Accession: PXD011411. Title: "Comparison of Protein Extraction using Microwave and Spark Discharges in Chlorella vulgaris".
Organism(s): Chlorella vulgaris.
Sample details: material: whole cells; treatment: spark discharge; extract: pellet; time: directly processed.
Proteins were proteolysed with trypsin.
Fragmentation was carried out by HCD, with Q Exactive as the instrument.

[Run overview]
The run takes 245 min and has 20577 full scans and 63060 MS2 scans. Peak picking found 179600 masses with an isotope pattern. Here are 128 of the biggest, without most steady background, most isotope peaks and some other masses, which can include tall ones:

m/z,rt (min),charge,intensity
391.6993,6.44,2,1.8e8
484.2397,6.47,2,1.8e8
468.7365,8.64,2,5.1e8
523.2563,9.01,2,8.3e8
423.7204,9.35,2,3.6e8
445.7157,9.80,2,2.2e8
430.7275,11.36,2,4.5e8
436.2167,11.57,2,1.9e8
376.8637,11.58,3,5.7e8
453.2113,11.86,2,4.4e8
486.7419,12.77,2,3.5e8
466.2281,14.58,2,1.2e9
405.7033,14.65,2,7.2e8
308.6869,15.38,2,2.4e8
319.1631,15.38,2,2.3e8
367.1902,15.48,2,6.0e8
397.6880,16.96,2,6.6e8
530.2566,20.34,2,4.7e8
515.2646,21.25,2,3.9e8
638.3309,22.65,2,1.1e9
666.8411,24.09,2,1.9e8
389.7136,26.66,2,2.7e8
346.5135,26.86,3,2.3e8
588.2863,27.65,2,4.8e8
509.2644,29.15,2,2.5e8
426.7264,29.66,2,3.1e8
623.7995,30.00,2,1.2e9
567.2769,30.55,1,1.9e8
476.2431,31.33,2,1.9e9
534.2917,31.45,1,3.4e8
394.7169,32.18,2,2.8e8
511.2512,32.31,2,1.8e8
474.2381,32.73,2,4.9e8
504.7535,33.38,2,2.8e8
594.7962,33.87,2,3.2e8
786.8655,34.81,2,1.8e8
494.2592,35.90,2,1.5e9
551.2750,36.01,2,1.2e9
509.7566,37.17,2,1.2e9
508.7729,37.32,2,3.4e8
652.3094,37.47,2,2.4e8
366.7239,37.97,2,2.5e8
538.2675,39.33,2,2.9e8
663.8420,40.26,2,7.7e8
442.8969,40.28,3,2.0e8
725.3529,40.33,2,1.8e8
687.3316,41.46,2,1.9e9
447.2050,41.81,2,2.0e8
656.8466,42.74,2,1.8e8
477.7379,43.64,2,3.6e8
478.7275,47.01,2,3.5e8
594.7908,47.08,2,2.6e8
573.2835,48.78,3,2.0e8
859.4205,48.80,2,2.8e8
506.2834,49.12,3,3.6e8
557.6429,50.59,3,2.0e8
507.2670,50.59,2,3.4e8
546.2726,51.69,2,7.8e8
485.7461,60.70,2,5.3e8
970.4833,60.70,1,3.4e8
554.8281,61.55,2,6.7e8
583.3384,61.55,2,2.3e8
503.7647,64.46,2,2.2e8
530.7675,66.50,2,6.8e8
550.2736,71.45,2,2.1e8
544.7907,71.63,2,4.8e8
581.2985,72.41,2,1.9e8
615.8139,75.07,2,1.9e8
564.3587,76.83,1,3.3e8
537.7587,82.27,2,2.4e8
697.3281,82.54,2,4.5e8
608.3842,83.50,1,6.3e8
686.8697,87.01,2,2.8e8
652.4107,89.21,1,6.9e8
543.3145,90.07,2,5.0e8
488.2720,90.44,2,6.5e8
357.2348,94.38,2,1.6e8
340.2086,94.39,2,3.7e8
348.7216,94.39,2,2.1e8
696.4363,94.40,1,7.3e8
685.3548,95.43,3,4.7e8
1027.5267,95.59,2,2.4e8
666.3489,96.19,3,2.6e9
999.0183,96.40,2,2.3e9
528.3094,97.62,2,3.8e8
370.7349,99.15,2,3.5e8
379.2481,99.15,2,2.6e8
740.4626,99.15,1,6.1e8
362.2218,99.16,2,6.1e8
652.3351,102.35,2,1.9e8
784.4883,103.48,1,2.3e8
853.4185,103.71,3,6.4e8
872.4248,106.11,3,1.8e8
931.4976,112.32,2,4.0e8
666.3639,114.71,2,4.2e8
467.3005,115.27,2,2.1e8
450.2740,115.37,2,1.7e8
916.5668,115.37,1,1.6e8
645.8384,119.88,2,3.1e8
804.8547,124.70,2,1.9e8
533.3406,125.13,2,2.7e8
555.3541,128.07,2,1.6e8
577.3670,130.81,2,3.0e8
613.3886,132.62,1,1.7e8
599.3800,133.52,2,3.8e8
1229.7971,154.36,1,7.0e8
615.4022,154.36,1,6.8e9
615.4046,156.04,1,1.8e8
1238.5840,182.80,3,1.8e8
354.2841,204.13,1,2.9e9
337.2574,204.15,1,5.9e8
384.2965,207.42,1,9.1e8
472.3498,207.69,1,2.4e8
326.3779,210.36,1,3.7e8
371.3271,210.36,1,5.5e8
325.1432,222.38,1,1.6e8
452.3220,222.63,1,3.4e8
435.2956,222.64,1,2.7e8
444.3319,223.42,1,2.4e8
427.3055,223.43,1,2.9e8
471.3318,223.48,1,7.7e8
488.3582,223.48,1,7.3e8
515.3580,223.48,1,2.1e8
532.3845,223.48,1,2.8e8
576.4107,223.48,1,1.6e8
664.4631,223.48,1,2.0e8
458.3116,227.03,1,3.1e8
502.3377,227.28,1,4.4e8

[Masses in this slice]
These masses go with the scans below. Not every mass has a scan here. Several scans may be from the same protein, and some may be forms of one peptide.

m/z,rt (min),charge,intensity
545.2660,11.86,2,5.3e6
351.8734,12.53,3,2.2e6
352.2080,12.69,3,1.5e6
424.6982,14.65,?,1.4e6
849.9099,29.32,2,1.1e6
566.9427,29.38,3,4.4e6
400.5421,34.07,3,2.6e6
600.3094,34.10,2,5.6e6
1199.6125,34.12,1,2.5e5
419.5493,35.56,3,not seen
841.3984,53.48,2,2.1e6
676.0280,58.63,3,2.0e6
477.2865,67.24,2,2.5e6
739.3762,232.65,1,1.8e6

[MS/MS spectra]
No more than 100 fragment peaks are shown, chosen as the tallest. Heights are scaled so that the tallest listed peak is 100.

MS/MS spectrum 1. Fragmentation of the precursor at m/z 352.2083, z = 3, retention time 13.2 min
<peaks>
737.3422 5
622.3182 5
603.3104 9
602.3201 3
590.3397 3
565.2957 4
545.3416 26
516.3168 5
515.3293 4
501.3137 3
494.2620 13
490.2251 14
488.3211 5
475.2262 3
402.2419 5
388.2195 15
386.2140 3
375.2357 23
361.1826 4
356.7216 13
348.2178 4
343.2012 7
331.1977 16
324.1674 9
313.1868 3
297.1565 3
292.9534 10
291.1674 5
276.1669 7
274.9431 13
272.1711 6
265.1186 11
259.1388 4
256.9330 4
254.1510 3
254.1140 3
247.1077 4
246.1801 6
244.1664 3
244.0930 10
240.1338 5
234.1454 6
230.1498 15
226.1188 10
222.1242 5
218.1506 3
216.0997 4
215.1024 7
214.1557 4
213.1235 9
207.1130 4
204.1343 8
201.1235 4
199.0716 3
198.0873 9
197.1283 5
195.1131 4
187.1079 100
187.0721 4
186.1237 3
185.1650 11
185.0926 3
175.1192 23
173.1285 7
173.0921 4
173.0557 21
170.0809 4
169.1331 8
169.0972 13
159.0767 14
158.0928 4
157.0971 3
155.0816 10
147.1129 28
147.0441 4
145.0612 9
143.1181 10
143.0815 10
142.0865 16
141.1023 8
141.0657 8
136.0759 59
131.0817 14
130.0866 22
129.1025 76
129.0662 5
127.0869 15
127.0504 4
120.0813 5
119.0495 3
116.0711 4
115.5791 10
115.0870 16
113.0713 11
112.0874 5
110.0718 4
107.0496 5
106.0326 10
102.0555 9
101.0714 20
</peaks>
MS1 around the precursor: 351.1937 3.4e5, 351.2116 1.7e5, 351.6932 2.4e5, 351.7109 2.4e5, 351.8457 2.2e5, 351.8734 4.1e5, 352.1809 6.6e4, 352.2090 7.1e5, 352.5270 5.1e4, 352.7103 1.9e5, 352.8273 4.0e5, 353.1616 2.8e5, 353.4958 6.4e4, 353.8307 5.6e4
Fragment matches: y1 (147.1129), y2 (204.1343), y3 (291.1674), y4 (388.2195), y5 (516.3168), y7^2+ (356.7216), y1-18 (129.1025), y1-17 (130.0866), y2-18 (186.1237), y2-17 (187.1079), b3-17 (254.1140), b4-18 (324.1674), a1 (101.0714), internal-AAP (240.1338), internal-KPS (313.1868)
Rank 1: QAAAPVKPSGK isolated at M+1 - 0.99
From: Uncharacterized protein (D9Q98_008305, A0A9D4TGG3)

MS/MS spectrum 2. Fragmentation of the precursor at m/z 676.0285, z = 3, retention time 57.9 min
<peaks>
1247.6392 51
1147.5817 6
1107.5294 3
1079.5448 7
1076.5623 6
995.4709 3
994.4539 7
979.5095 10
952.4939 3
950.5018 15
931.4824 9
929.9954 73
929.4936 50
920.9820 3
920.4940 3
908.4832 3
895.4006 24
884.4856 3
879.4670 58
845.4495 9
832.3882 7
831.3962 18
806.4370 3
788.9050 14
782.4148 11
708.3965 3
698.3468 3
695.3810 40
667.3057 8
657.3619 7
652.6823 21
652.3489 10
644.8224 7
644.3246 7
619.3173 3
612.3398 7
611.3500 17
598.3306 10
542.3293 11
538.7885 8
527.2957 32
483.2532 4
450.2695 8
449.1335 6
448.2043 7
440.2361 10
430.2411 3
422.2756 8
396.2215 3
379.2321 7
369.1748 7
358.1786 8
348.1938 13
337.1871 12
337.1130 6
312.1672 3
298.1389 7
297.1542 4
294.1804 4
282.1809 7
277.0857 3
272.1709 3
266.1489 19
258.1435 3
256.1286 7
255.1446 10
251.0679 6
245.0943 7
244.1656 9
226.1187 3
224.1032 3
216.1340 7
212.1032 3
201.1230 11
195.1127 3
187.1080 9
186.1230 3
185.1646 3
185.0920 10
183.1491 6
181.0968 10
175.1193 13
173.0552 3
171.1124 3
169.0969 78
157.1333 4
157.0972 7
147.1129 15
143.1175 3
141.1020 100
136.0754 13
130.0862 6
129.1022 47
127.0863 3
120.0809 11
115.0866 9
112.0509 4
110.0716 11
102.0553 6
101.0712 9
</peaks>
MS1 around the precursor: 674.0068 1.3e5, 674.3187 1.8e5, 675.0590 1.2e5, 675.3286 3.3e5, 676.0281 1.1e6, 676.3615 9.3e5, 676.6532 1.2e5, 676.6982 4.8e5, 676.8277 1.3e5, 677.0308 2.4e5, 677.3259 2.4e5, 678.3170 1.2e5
Fragment matches: y1 (175.1193), y2 (272.1709), y4 (430.2411), y5 (527.2957), y6 (598.3306), y7 (695.3810), y7^2+ (348.1938), y8 (782.4148), y9 (879.4670), y9^2+ (440.2361), y10 (950.5018), y11 (1079.5448), y13 (1247.6392), y17^2+ (788.9050), y18^2+ (845.4495), y20^2+ (929.4936), y21^3+ (652.3489), b2 (169.0969), b3 (266.1489), b4 (337.1871), b5 (450.2695), b12 (1076.5623), b12^2+ (538.7885), y2-17 (255.1446), y20-18^2+ (920.4940), y20-17^2+ (920.9820), a2 (141.1020), a5 (422.2756), internal-LG-28 (143.1175), internal-PS-28 (157.0972), internal-LG (171.1124), internal-PS (185.0920), internal-PP (195.1127), internal-SK (216.1340), internal-APS (256.1286), internal-PAL (282.1809), internal-PAE (298.1389), internal-PAEA (369.1748), internal-PPAL (379.2321), internal-PALGG (396.2215), internal-PALGGS (483.2532), immonium E (102.0553), y21^3+ iso1 (652.6823), y20^2+ iso1 (929.9954)
Rank 1: APPALGGSKPAEAPSPAPSAPR - 0.99
From: Uncharacterized protein (D9Q98_008305, A0A9D4TGG3)

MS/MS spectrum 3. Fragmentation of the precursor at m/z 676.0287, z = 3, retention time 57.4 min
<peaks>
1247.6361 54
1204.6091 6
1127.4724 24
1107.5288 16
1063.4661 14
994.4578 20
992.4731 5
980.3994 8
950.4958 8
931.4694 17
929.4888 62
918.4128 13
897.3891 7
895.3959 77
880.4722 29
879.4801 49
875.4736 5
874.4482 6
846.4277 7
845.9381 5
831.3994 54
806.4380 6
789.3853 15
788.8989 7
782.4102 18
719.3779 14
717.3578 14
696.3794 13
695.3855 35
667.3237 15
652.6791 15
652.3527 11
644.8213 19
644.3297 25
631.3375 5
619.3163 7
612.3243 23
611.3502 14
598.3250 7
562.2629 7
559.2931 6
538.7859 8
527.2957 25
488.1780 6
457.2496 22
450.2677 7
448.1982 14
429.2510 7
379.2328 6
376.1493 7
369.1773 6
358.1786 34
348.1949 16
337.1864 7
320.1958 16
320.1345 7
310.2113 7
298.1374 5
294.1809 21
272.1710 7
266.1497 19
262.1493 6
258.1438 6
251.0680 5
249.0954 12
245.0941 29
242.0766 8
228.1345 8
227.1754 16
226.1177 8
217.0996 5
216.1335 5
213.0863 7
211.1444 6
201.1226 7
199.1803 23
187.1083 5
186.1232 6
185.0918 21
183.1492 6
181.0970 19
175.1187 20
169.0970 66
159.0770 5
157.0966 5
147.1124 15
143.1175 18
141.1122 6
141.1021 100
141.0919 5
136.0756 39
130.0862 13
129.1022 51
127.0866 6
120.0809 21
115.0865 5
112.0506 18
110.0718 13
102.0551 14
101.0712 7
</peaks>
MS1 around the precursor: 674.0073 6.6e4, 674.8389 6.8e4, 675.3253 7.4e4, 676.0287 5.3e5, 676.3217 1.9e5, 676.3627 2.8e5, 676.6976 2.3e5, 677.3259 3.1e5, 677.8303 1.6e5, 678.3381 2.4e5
The same precursor as scan 2. Recurring here: that scan's y7^2+, y8, y9, y10, y13, y17^2+, y20^2+ and y21^3+.
Fragment matches: y1 (175.1187), y2 (272.1710), y5 (527.2957), y6 (598.3250), y7 (695.3855), y7^2+ (348.1949), y8 (782.4102), y9 (879.4801), y10 (950.4958), y13 (1247.6361), y17^2+ (788.8989), y20^2+ (929.4888), y21^3+ (652.3527), b2 (169.0970), b3 (266.1497), b4 (337.1864), b5 (450.2677), b12^2+ (538.7859), a2 (141.1021), internal-LGG (228.1345), internal-PAE (298.1374), internal-PAEA (369.1773), internal-PPAL (379.2328), immonium E (102.0551)
Rank 1: APPALGGSKPAEAPSPAPSAPR - 0.99
From: Uncharacterized protein (D9Q98_008305, A0A9D4TGG3)

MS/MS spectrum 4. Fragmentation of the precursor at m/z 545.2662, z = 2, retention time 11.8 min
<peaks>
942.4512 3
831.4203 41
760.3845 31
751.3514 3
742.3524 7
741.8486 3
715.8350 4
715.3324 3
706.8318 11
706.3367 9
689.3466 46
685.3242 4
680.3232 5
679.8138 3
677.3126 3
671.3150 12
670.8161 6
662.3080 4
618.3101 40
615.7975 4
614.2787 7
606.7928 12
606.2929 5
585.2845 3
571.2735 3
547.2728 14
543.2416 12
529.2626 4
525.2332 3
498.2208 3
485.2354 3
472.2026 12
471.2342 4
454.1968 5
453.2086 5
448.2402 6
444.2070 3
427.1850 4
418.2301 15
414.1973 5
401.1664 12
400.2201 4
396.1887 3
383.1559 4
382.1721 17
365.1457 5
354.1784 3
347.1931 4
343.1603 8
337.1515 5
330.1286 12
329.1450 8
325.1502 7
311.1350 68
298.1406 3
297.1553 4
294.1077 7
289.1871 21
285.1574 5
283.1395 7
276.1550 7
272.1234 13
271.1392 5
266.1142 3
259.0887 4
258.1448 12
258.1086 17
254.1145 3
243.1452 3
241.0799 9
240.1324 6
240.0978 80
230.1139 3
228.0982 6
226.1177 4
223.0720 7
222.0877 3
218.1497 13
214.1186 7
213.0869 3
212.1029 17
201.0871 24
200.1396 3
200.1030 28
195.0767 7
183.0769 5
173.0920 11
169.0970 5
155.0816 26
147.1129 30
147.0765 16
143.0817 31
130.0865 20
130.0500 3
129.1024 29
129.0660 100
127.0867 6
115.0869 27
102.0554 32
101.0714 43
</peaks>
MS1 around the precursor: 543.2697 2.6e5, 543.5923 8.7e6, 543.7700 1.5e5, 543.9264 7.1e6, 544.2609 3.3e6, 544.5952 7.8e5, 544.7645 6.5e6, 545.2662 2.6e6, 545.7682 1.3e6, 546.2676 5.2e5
Fragment matches: y1 (147.1129), y2 (218.1497), y3 (289.1871), y4 (418.2301), y5 (547.2728), y6 (618.3101), y7 (689.3466), y8 (760.3845), y9 (831.4203), b2 (258.1086), b3 (329.1450), y1-18 (129.1024), y1-17 (130.0865), y2-18 (200.1396), y4-18 (400.2201), y5-18 (529.2626), y10-17 (942.4512), y10-18^2+ (471.2342), b2-18 (240.0978), b2-17 (241.0799), b3-18 (311.1350), b4-18 (382.1721), b4-17 (383.1559), b5-18 (453.2086), b5-17 (454.1968), b6-17 (525.2332), a1 (102.0554), a2 (230.1139), internal-AA-28 (115.0869), internal-AA (143.0817), internal-AE-28 (173.0920), internal-AE-18 (183.0769), internal-QA (200.1030), internal-AE (201.0871), internal-AAA (214.1186), internal-AAE-18 (254.1145), internal-QAA (271.1392), internal-AAE (272.1234), internal-AAAA (285.1574), internal-AEE (330.1286), internal-AAAE (343.1603), internal-AAEE (401.1664), immonium Q (101.0714)
Rank 1: EQAAAAEEAAK isolated at M+1 - 0.99
From: Uncharacterized protein (D9Q98_008305, A0A9D4TGG3)

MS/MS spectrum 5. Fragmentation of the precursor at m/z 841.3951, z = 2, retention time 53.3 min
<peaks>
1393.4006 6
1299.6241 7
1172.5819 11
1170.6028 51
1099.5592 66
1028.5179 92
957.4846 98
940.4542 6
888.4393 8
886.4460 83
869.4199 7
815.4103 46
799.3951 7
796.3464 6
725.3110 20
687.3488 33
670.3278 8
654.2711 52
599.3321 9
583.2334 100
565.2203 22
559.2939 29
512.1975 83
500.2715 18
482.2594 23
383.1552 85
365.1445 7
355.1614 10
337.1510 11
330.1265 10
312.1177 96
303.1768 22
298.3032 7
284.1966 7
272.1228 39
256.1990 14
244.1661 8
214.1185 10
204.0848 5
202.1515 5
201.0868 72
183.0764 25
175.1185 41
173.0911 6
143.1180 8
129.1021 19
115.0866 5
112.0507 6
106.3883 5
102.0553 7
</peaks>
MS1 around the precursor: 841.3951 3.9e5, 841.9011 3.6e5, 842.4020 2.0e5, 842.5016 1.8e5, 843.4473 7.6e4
Fragment matches: y1 (175.1185), y2 (303.1768), y4 (559.2939), y5 (687.3488), y6 (815.4103), y7 (886.4460), y8 (957.4846), y9 (1028.5179), y10 (1099.5592), y11 (1170.6028), b2 (183.0764), b3 (312.1177), b4 (383.1552), b5 (512.1975), b6 (583.2334), b7 (654.2711), b8 (725.3110), b9 (796.3464), y5-17 (670.3278), y7-17 (869.4199), y8-17 (940.4542), b4-18 (365.1445), b6-18 (565.2203), a4 (355.1614), internal-AE-28 (173.0911), internal-AE (201.0868), internal-AAA (214.1185), internal-AEA (272.1228), internal-EAE (330.1265), immonium E (102.0553)
Rank 1: [-17.0265]-QAEAEAAAAAQQQQQR - 0.99
From: Uncharacterized protein (D9Q98_008305, A0A9D4TGG3)

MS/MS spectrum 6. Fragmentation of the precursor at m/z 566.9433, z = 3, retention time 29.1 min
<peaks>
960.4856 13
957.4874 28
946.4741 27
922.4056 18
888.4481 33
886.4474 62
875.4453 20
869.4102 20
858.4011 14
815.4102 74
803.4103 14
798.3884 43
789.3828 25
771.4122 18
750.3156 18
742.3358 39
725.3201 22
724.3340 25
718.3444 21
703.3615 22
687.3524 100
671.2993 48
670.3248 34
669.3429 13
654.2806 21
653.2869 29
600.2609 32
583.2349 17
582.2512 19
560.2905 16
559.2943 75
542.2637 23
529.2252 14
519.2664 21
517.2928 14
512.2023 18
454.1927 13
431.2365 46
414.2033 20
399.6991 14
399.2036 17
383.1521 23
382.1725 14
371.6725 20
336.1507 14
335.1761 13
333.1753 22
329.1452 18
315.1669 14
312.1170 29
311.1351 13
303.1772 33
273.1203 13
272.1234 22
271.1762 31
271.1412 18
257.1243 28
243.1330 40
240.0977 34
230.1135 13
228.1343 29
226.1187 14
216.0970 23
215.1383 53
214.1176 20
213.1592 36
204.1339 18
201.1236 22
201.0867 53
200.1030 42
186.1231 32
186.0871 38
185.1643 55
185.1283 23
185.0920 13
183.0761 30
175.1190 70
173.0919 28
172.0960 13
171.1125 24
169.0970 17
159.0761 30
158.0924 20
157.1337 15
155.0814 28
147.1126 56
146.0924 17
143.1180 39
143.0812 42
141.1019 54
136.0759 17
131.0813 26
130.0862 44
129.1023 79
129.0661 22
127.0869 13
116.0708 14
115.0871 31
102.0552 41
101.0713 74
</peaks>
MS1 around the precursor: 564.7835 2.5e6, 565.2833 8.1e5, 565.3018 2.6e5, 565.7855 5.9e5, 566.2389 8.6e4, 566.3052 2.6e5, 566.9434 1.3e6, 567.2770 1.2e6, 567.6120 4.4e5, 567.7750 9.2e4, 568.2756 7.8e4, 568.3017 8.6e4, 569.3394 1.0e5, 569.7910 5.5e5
Relative to scan 5, the neutral mass is about 17.03 Da heavier. Shared peaks include scan 5's y1, y2, y4, y5, y6, y7 and y8. Shifted by that mass: scan 5's b2 to 200.1030, b3 to 329.1452, b5 to 529.2252, b6 to 600.2609, b7 to 671.2993.
Fragment matches: y1 (175.1190), y2 (303.1772), y3 (431.2365), y4 (559.2943), y5 (687.3524), y6 (815.4102), y7 (886.4474), y8 (957.4874), b2 (200.1030), b3 (329.1452), b5 (529.2252), b6 (600.2609), b7 (671.2993), b8 (742.3358), y1-17 (158.0924), y4-17 (542.2637), y5-17 (670.3248), y6-17 (798.3884), y6-17^2+ (399.6991), b2-17 (183.0761), b3-18 (311.1351), b3-17 (312.1170), b4-18 (382.1725), b4-17 (383.1521), b5-17 (512.2023), b6-18 (582.2512), b6-17 (583.2349), b7-18 (653.2869), a1 (101.0713), internal-AA-28 (115.0871), internal-AA (143.0812), internal-AE-28 (173.0919), internal-AE (201.0867), internal-AAA (214.1176), internal-QQ (257.1243), internal-AAQ (271.1412), internal-AEA (272.1234), immonium E (102.0552)
Rank 1: QAEAEAAAAAQQQQQR - 0.99
From: Uncharacterized protein (D9Q98_008305, A0A9D4TGG3)

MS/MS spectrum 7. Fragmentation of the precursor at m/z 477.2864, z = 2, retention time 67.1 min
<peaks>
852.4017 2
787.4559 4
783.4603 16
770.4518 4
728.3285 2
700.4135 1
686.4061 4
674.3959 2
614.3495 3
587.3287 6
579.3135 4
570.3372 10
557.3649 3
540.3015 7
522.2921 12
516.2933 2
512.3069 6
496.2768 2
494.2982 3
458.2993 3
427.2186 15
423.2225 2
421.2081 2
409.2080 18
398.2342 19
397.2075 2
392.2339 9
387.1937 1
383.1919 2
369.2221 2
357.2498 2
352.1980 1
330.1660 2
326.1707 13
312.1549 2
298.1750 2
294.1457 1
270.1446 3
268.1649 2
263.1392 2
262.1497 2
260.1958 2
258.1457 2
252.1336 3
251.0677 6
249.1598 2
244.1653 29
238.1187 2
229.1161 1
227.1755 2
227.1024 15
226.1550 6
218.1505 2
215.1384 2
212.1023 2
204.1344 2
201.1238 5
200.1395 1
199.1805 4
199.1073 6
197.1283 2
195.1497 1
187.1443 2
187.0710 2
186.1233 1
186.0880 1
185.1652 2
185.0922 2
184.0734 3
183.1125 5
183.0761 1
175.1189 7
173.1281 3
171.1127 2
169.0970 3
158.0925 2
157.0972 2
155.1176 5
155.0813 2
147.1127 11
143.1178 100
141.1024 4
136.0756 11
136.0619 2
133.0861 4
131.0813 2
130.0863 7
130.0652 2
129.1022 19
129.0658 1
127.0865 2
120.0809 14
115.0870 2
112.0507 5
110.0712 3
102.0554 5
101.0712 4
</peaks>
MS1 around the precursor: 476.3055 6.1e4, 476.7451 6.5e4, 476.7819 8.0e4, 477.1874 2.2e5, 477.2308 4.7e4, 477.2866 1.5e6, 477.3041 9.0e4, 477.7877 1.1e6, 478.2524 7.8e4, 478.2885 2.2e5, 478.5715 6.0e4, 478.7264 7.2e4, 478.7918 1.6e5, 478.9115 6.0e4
Fragment matches: y1 (147.1127), y2 (244.1653), y3 (357.2498), y4 (458.2993), y5 (557.3649), y6 (686.4061), y7 (783.4603), y7^2+ (392.2339), b1 (171.1127), b2 (268.1649), b3 (397.2075), b4 (496.2768), y1-18 (129.1022), y1-17 (130.0863), y2-18 (226.1550), b5-18 (579.3135), a1 (143.1178), internal-EVT-18 (312.1549), internal-PEV (326.1707), internal-EVT (330.1660), internal-PEVT (427.2186), internal-PEVTI (540.3015), immonium E (102.0554)
Rank 1: [+57.0215]-IPEVTIPK - 0.90
From: Uncharacterized protein (D9Q98_008305, A0A9D4TGG3)

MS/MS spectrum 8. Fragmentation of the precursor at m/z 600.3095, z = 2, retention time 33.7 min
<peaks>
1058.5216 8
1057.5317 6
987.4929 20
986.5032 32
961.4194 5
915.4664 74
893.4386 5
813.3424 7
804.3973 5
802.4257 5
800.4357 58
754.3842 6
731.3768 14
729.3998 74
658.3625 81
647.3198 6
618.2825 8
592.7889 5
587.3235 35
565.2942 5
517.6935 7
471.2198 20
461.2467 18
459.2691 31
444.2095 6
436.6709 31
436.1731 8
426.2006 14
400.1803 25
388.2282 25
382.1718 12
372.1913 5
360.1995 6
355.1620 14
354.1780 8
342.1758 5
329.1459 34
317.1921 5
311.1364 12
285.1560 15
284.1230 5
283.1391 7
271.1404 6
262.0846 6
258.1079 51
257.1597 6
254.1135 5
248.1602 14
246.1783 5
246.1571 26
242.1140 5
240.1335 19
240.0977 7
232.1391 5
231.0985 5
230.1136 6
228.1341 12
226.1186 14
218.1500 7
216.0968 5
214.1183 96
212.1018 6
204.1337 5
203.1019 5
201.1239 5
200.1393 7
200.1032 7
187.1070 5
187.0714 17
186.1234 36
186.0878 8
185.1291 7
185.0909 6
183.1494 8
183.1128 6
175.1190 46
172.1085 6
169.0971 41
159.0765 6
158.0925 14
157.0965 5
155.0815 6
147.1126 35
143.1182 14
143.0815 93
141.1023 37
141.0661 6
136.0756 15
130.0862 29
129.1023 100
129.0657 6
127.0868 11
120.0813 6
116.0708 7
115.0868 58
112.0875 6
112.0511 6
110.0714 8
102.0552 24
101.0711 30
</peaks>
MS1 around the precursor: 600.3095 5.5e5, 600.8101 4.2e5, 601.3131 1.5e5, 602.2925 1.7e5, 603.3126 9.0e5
Fragment matches: y1 (175.1190), y2 (246.1571), y3 (317.1921), y4 (388.2282), y5 (459.2691), y6 (587.3235), y7 (658.3625), y8 (729.3998), y9 (800.4357), y10 (915.4664), y11 (986.5032), y12 (1057.5317), b2 (143.0815), b3 (214.1183), b4 (285.1560), b5 (400.1803), b6 (471.2198), y1-17 (158.0925), b5-18 (382.1718), a2 (115.0868), a3 (186.1234), a4 (257.1597), internal-AD-28 (159.0765), internal-AQ-28 (172.1085), internal-AD (187.0714), internal-AQ (200.1032), internal-AAD (258.1079), internal-AAQ (271.1404), internal-AAAD (329.1459), internal-AAAQ (342.1758), immonium Q (101.0711), immonium R-17 (112.0875)
Rank 1: AAAADAAAQAAAAR - 0.99
From: Uncharacterized protein (D9Q98_008305, A0A9D4TGG3)

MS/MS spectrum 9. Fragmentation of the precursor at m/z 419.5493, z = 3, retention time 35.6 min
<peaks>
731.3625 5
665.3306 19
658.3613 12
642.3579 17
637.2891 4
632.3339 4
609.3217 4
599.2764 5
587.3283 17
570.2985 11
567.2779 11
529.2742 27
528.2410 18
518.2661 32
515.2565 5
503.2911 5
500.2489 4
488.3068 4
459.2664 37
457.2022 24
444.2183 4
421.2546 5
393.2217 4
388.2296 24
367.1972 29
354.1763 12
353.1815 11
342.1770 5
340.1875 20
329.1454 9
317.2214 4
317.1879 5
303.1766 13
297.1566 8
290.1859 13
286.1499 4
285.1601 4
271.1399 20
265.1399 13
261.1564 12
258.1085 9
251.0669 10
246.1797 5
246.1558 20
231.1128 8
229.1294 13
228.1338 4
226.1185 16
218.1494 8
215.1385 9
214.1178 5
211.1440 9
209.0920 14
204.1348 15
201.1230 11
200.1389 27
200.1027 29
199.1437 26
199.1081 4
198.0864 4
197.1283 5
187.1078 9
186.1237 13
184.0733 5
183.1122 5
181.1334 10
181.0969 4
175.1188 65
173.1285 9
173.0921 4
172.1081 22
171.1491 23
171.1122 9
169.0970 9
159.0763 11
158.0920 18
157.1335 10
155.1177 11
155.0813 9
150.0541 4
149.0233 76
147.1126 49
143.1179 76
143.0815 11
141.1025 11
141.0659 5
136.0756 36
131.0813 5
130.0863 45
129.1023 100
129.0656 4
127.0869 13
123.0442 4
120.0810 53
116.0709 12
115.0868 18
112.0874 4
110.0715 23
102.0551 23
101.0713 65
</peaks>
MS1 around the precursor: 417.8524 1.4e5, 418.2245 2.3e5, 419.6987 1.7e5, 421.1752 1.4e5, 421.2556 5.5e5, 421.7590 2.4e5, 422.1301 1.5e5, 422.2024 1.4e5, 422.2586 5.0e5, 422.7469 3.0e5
Against scan 8, this peptide measures about 57.02 Da heavier. The peaks in common include that scan's y1, y2, y4, y5, y6 and y7. Shifted by that mass: scan 8's b2 to 200.1027, b3 to 271.1399, b4 to 342.1770, b5 to 457.2022, b6 to 528.2410.
Fragment matches: y1 (175.1188), y2 (246.1558), y4 (388.2296), y5 (459.2664), y6 (587.3283), y7 (658.3613), y12^2+ (529.2742), y12^3+ (353.1815), b1 (129.0656), b2 (200.1027), b3 (271.1399), b4 (342.1770), b5 (457.2022), b6 (528.2410), b7 (599.2764), y1-17 (158.0920), y2-17 (229.1294), y6-17 (570.2985), a1 (101.0713), a2 (172.1081), a6 (500.2489), internal-AAA (214.1178), internal-AAD (258.1085), internal-AAAD (329.1454), immonium R-17 (112.0874)
Rank 1: [+57.0215]-AAAADAAAQAAAAR - 0.85
From: Uncharacterized protein (D9Q98_008305, A0A9D4TGG3)

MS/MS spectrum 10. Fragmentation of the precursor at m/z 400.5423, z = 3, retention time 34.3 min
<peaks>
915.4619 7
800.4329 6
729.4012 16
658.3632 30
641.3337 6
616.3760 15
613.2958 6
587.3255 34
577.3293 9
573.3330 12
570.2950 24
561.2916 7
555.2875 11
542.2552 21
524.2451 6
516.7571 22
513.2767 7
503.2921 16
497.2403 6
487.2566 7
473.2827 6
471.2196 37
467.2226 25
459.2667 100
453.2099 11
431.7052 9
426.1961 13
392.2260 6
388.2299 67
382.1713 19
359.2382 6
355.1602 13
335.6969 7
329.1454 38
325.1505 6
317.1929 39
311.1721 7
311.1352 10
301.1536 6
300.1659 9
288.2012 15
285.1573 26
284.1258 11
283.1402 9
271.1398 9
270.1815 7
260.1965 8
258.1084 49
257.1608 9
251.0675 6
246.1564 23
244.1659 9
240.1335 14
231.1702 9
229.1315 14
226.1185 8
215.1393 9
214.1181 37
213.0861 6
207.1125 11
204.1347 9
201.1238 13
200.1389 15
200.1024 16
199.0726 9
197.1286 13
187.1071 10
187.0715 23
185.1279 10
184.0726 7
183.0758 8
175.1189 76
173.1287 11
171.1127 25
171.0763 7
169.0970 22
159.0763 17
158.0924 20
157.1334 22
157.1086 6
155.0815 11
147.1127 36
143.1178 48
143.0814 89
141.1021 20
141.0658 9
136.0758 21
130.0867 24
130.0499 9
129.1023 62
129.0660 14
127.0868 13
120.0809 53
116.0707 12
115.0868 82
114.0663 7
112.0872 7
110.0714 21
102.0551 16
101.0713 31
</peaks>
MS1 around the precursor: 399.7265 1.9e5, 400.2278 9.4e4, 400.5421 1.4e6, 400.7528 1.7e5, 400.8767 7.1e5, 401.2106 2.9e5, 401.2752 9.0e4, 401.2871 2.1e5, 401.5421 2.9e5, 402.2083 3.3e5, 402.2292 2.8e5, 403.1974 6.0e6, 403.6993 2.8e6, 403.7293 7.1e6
The same neutral mass as scan 8, at another charge. Recurring here: that scan's y3, y4, y5, y6, y7, y8, y9 and y10.
Fragment matches: y1 (175.1189), y2 (246.1564), y3 (317.1929), y4 (388.2299), y5 (459.2667), y6 (587.3255), y7 (658.3632), y8 (729.4012), y9 (800.4329), y10 (915.4619), b2 (143.0814), b3 (214.1181), b4 (285.1573), b6 (471.2196), b7 (542.2552), b8 (613.2958), y1-18 (157.1086), y1-17 (158.0924), y2-17 (229.1315), y3-17 (300.1659), y6-17 (570.2950), y7-17 (641.3337), b5-18 (382.1713), b6-18 (453.2099), b7-18 (524.2451), a2 (115.0868), a4 (257.1608), internal-AD-28 (159.0763), internal-AD (187.0715), internal-AQ (200.1024), internal-AAD (258.1084), internal-AAQ (271.1398), internal-AAAD (329.1454), immonium Q (101.0713), immonium R-17 (112.0872)
Rank 1: AAAADAAAQAAAAR - 0.99
From: Uncharacterized protein (D9Q98_008305, A0A9D4TGG3)

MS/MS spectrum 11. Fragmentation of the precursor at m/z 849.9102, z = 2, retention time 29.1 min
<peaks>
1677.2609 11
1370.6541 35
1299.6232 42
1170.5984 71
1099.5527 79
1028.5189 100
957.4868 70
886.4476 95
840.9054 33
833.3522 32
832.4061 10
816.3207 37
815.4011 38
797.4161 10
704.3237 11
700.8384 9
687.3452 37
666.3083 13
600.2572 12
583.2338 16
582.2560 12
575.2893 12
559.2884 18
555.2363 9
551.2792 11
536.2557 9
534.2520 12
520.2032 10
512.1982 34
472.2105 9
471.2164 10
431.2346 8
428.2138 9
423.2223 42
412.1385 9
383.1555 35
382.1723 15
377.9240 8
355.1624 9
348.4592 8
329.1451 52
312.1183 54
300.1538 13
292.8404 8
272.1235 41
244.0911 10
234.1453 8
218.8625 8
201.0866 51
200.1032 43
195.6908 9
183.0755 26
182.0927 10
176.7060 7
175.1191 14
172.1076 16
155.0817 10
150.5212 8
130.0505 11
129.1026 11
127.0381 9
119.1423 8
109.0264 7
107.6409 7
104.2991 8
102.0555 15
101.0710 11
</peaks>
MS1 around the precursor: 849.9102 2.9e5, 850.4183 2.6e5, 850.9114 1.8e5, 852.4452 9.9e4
The same neutral mass as scan 6, in a different charge state and at about the same time. Recurring here: that scan's b6, y1, y3, y4, y5, y6, y7 and y8.
Fragment matches: y1 (175.1191), y3 (431.2346), y4 (559.2884), y5 (687.3452), y6 (815.4011), y7 (886.4476), y8 (957.4868), y9 (1028.5189), y10 (1099.5527), y11 (1170.5984), y12 (1299.6232), y13 (1370.6541), b2 (200.1032), b3 (329.1451), b6 (600.2572), b2-18 (182.0927), b2-17 (183.0755), b3-17 (312.1183), b4-18 (382.1723), b4-17 (383.1555), b5-17 (512.1982), b6-18 (582.2560), b6-17 (583.2338), a1 (101.0710), a2 (172.1076), prec-18^2+ (840.9054), internal-AE (201.0866), internal-AEA (272.1235), immonium E (102.0555)
Rank 1: QAEAEAAAAAQQQQQR - 0.99
From: Uncharacterized protein (D9Q98_008305, A0A9D4TGG3)

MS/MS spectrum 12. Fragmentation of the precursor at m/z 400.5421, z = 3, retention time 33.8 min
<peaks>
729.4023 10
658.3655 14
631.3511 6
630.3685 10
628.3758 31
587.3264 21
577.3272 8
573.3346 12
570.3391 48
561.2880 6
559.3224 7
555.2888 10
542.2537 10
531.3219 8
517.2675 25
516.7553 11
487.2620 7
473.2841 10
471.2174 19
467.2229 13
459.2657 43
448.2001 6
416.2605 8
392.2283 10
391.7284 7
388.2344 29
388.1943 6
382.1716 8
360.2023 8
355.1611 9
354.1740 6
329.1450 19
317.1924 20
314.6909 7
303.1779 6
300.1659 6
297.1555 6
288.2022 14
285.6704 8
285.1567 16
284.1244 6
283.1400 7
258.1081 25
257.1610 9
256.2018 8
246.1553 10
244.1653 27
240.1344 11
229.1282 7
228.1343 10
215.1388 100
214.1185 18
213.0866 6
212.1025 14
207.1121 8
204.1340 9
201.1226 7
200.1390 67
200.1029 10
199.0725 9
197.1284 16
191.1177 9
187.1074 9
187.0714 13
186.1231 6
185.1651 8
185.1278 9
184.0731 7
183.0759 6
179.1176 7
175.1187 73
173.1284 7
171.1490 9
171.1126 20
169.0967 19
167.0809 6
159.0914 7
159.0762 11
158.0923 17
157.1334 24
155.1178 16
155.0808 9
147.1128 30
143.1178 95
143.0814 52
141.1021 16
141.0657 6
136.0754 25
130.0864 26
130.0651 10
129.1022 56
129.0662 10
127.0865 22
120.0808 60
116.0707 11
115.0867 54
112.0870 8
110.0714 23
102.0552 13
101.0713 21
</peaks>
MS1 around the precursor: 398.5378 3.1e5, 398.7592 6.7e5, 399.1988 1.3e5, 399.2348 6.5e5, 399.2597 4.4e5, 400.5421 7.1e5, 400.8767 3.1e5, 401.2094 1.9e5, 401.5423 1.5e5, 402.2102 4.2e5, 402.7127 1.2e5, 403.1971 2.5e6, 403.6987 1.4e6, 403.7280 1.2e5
Same neutral mass as scan 8, in a different charge state and at about the same time. Recurring here: that scan's y1, y2, y3, y4, y5, y6, y7 and y8.
Fragment matches: y1 (175.1187), y2 (246.1553), y3 (317.1924), y4 (388.2344), y5 (459.2657), y6 (587.3264), y7 (658.3655), y8 (729.4023), b2 (143.0814), b3 (214.1185), b4 (285.1567), b6 (471.2174), b7 (542.2537), y1-17 (158.0923), y2-17 (229.1282), y3-17 (300.1659), b5-18 (382.1716), a2 (115.0867), a3 (186.1231), a4 (257.1610), internal-AAD (258.1081), internal-AAAD (329.1450), immonium Q (101.0713), immonium R-17 (112.0870)
Rank 1: AAAADAAAQAAAAR - 0.99
From: Uncharacterized protein (D9Q98_008305, A0A9D4TGG3)

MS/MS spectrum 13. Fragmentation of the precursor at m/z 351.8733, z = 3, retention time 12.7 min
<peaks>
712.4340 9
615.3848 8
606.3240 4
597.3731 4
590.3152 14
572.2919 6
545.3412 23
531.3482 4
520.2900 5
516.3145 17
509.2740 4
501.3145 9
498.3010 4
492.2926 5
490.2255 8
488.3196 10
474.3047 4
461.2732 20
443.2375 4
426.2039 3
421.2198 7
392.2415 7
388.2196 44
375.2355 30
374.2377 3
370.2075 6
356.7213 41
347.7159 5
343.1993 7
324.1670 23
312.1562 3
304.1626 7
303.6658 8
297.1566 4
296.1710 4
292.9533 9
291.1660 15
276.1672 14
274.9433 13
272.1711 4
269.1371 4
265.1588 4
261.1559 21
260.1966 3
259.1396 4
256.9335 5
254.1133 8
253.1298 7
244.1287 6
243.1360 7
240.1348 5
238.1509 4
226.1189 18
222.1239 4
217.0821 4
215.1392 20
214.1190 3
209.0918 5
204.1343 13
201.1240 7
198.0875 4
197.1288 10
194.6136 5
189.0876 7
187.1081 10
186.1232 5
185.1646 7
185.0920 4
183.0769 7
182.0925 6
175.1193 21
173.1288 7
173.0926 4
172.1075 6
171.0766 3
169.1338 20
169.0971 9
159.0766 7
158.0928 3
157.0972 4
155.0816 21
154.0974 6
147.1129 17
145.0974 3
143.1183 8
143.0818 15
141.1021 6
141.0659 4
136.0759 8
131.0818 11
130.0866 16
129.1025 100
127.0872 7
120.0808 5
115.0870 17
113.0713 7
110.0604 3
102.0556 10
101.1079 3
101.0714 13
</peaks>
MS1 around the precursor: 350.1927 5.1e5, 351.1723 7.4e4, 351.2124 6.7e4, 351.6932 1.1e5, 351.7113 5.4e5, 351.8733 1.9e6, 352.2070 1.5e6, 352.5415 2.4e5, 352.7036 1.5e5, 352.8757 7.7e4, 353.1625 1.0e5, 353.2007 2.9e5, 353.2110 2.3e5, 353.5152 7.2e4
Fragment matches: y1 (147.1129), y2 (204.1343), y3 (291.1660), y4 (388.2196), y4^2+ (194.6136), y5 (516.3145), y6 (615.3848), y7 (712.4340), y7^2+ (356.7213), y8^2+ (392.2415), y1-18 (129.1025), y1-17 (130.0866), y2-18 (186.1232), y2-17 (187.1081), y4-18 (370.2075), y5-18 (498.3010), y6-18 (597.3731), y7-18^2+ (347.7159), b2-18 (182.0925), b2-17 (183.0769), b3-18 (253.1298), b3-17 (254.1133), b4-18 (324.1670), b5-18 (421.2198), b6-18 (520.2900), a1 (101.0714), a2 (172.1075), internal-AAA (214.1190), internal-AAP (240.1348), immonium K (101.1079)
Rank 1: QAAAPVKPSGK - 0.99
From: Uncharacterized protein (D9Q98_008305, A0A9D4TGG3)

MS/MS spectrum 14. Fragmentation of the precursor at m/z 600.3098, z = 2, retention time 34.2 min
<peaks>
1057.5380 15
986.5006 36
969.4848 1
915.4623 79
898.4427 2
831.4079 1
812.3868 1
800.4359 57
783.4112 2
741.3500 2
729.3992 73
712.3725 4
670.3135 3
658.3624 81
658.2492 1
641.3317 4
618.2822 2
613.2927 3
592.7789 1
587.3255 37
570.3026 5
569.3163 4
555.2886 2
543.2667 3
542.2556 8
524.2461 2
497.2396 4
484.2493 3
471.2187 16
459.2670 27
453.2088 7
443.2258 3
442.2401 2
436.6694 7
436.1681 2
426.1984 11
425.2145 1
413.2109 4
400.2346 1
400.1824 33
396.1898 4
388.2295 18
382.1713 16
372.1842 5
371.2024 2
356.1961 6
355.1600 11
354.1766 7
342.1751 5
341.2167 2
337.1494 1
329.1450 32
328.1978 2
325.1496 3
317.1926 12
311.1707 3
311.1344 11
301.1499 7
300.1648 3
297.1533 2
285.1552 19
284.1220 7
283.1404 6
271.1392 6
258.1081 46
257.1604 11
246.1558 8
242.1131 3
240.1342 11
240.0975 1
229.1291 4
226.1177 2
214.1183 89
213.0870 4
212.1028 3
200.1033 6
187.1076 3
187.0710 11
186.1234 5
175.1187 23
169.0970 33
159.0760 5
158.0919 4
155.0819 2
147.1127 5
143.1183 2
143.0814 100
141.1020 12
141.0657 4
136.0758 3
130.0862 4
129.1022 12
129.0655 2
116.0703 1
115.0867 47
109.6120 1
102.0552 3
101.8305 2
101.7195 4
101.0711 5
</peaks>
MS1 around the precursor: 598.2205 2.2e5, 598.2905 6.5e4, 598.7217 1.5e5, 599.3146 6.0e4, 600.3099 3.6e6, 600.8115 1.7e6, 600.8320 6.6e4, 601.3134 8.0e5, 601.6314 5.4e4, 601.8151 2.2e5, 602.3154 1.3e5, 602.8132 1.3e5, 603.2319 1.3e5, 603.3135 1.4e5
The same neutral mass as scan 10, at another charge and at about the same time. Shared peaks include scan 10's y3, y4, y5, y6, y7, y8, y9 and y10.
Fragment matches: y1 (175.1187), y2 (246.1558), y3 (317.1926), y4 (388.2295), y5 (459.2670), y6 (587.3255), y7 (658.3624), y8 (729.3992), y9 (800.4359), y10 (915.4623), y11 (986.5006), y12 (1057.5380), b2 (143.0814), b3 (214.1183), b4 (285.1552), b5 (400.1824), b6 (471.2187), b7 (542.2556), b8 (613.2927), b9 (741.3500), b10 (812.3868), y1-17 (158.0919), y2-17 (229.1291), y3-17 (300.1648), y4-17 (371.2024), y5-17 (442.2401), y6-17 (570.3026), y7-17 (641.3317), y8-17 (712.3725), y9-17 (783.4112), y10-17 (898.4427), b5-18 (382.1713), b6-18 (453.2088), b7-18 (524.2461), a2 (115.0867), a3 (186.1234), a4 (257.1604), a5 (372.1842), a6 (443.2258), internal-AD-28 (159.0760), internal-AD (187.0710), internal-AQ (200.1033), internal-AAD (258.1081), internal-AAQ (271.1392), internal-AAAD (329.1450), internal-AAAQ (342.1751), immonium Q (101.0711)
Rank 1: AAAADAAAQAAAAR - 0.99
From: Uncharacterized protein (D9Q98_008305, A0A9D4TGG3)

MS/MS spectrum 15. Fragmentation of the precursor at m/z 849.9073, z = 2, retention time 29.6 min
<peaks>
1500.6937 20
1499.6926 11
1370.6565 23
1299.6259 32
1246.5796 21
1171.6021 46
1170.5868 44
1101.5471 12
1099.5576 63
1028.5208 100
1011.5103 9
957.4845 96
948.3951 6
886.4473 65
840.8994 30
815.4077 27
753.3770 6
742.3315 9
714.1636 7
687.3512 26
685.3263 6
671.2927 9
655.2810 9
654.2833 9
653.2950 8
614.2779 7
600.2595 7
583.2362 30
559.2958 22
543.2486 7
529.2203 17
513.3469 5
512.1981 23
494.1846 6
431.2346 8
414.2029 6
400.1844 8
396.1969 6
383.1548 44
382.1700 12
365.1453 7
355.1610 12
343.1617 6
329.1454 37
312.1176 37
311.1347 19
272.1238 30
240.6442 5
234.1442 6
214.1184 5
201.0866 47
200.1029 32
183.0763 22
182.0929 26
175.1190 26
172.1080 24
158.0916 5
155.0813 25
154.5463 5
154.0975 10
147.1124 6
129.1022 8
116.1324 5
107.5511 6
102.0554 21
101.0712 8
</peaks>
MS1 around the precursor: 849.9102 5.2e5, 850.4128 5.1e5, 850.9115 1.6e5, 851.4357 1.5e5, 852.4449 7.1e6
The same precursor as scan 11. Shared peaks include that scan's y6, y7, y8, y9, y10, y11, y12 and y13.
Fragment matches: y1 (175.1190), y3 (431.2346), y4 (559.2958), y5 (687.3512), y6 (815.4077), y7 (886.4473), y8 (957.4845), y9 (1028.5208), y10 (1099.5576), y11 (1170.5868), y12 (1299.6259), y13 (1370.6565), y14 (1499.6926), b2 (200.1029), b3 (329.1454), b4 (400.1844), b5 (529.2203), b6 (600.2595), b7 (671.2927), b8 (742.3315), y1-17 (158.0916), y3-17 (414.2029), y9-17 (1011.5103), b2-18 (182.0929), b2-17 (183.0763), b3-18 (311.1347), b3-17 (312.1176), b4-18 (382.1700), b4-17 (383.1548), b5-17 (512.1981), b6-17 (583.2362), b7-18 (653.2950), b7-17 (654.2833), a1 (101.0712), a2 (172.1080), prec-18^2+ (840.8994), internal-AE (201.0866), internal-AAA (214.1184), internal-AEA (272.1238), internal-AEAA (343.1617), immonium E (102.0554), y14 iso1 (1500.6937)
Rank 1: QAEAEAAAAAQQQQQR - 0.99
From: Uncharacterized protein (D9Q98_008305, A0A9D4TGG3)

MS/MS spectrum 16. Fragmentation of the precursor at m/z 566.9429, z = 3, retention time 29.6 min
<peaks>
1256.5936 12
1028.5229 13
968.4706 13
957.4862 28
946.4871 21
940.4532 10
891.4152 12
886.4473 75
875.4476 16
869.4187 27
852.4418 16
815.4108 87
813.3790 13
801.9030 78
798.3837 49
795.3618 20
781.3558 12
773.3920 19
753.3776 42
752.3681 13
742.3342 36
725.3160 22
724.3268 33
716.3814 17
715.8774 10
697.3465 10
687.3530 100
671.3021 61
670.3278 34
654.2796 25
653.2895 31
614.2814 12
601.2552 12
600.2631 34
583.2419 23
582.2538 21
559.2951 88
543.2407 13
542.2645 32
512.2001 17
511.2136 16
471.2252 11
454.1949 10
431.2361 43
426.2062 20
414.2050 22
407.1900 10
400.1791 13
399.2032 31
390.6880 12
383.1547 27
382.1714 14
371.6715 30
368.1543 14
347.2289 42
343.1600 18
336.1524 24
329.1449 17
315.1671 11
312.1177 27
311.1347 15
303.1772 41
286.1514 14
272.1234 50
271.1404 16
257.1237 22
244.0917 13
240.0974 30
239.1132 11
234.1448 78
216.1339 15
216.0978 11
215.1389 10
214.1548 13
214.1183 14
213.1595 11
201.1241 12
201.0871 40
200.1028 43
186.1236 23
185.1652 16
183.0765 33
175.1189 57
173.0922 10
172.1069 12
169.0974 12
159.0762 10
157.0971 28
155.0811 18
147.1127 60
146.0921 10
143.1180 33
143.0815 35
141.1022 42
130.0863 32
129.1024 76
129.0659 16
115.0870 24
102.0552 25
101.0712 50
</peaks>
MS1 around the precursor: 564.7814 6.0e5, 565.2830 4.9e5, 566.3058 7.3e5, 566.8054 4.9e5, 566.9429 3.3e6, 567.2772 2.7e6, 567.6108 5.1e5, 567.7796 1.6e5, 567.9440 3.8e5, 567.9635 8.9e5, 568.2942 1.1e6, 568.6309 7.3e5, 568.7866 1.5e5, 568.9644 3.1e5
The same neutral mass as scan 11, at another charge and at about the same time. Shared peaks include that scan's y1, y3, y4, y5, y6, y7, y8 and y9.
Fragment matches: y1 (175.1189), y2 (303.1772), y3 (431.2361), y4 (559.2951), y5 (687.3530), y6 (815.4108), y7 (886.4473), y8 (957.4862), y9 (1028.5229), b2 (200.1028), b3 (329.1449), b4 (400.1791), b6 (600.2631), b7 (671.3021), b8 (742.3342), b9 (813.3790), y2-17 (286.1514), y3-17 (414.2050), y4-17 (542.2645), y5-17 (670.3278), y6-17 (798.3837), y7-17 (869.4187), y8-17 (940.4532), b2-17 (183.0765), b3-18 (311.1347), b3-17 (312.1177), b4-18 (382.1714), b4-17 (383.1547), b5-18 (511.2136), b5-17 (512.2001), b6-18 (582.2538), b7-18 (653.2895), b8-18 (724.3268), b8-17 (725.3160), b9-18 (795.3618), a1 (101.0712), a2 (172.1069), internal-AA-28 (115.0870), internal-AA (143.0815), internal-AE-28 (173.0922), internal-AE (201.0871), internal-AAA (214.1183), internal-QQ (257.1237), internal-AAQ (271.1404), internal-AEA (272.1234), internal-AEAA (343.1600), immonium E (102.0552)
Rank 1: QAEAEAAAAAQQQQQR - 0.99
From: Uncharacterized protein (D9Q98_008305, A0A9D4TGG3)

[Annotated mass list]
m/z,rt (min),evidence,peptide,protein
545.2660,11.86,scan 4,EQAAAAEEAAK isolated at M+1,Uncharacterized protein (A0A9D4TGG3)
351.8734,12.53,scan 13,QAAAPVKPSGK,Uncharacterized protein (A0A9D4TGG3)
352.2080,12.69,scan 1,QAAAPVKPSGK isolated at M+1,Uncharacterized protein (A0A9D4TGG3)
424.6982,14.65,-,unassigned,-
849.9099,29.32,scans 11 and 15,QAEAEAAAAAQQQQQR,Uncharacterized protein (A0A9D4TGG3)
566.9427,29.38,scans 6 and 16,QAEAEAAAAAQQQQQR,Uncharacterized protein (A0A9D4TGG3)
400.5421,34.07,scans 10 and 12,AAAADAAAQAAAAR,Uncharacterized protein (A0A9D4TGG3)
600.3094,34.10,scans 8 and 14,AAAADAAAQAAAAR,Uncharacterized protein (A0A9D4TGG3)
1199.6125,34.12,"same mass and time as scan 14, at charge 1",AAAADAAAQAAAAR,Uncharacterized protein (A0A9D4TGG3)
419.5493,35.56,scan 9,[+57.0215]-AAAADAAAQAAAAR,Uncharacterized protein (A0A9D4TGG3)
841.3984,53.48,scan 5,[-17.0265]-QAEAEAAAAAQQQQQR,Uncharacterized protein (A0A9D4TGG3)
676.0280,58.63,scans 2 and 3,APPALGGSKPAEAPSPAPSAPR,Uncharacterized protein (A0A9D4TGG3)
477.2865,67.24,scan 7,[+57.0215]-IPEVTIPK,Uncharacterized protein (A0A9D4TGG3)
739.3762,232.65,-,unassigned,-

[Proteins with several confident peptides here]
- Scans 1, 2, 3, 4, 5, 6, 7, 8, 9, 10, 11, 12, 13, 14, 15 and 16: 6 peptides of Uncharacterized protein (D9Q98_008305, A0A9D4TGG3). These scans cover residues 245-252, 285-306, 346-386 and 454-464 of its 522 residues.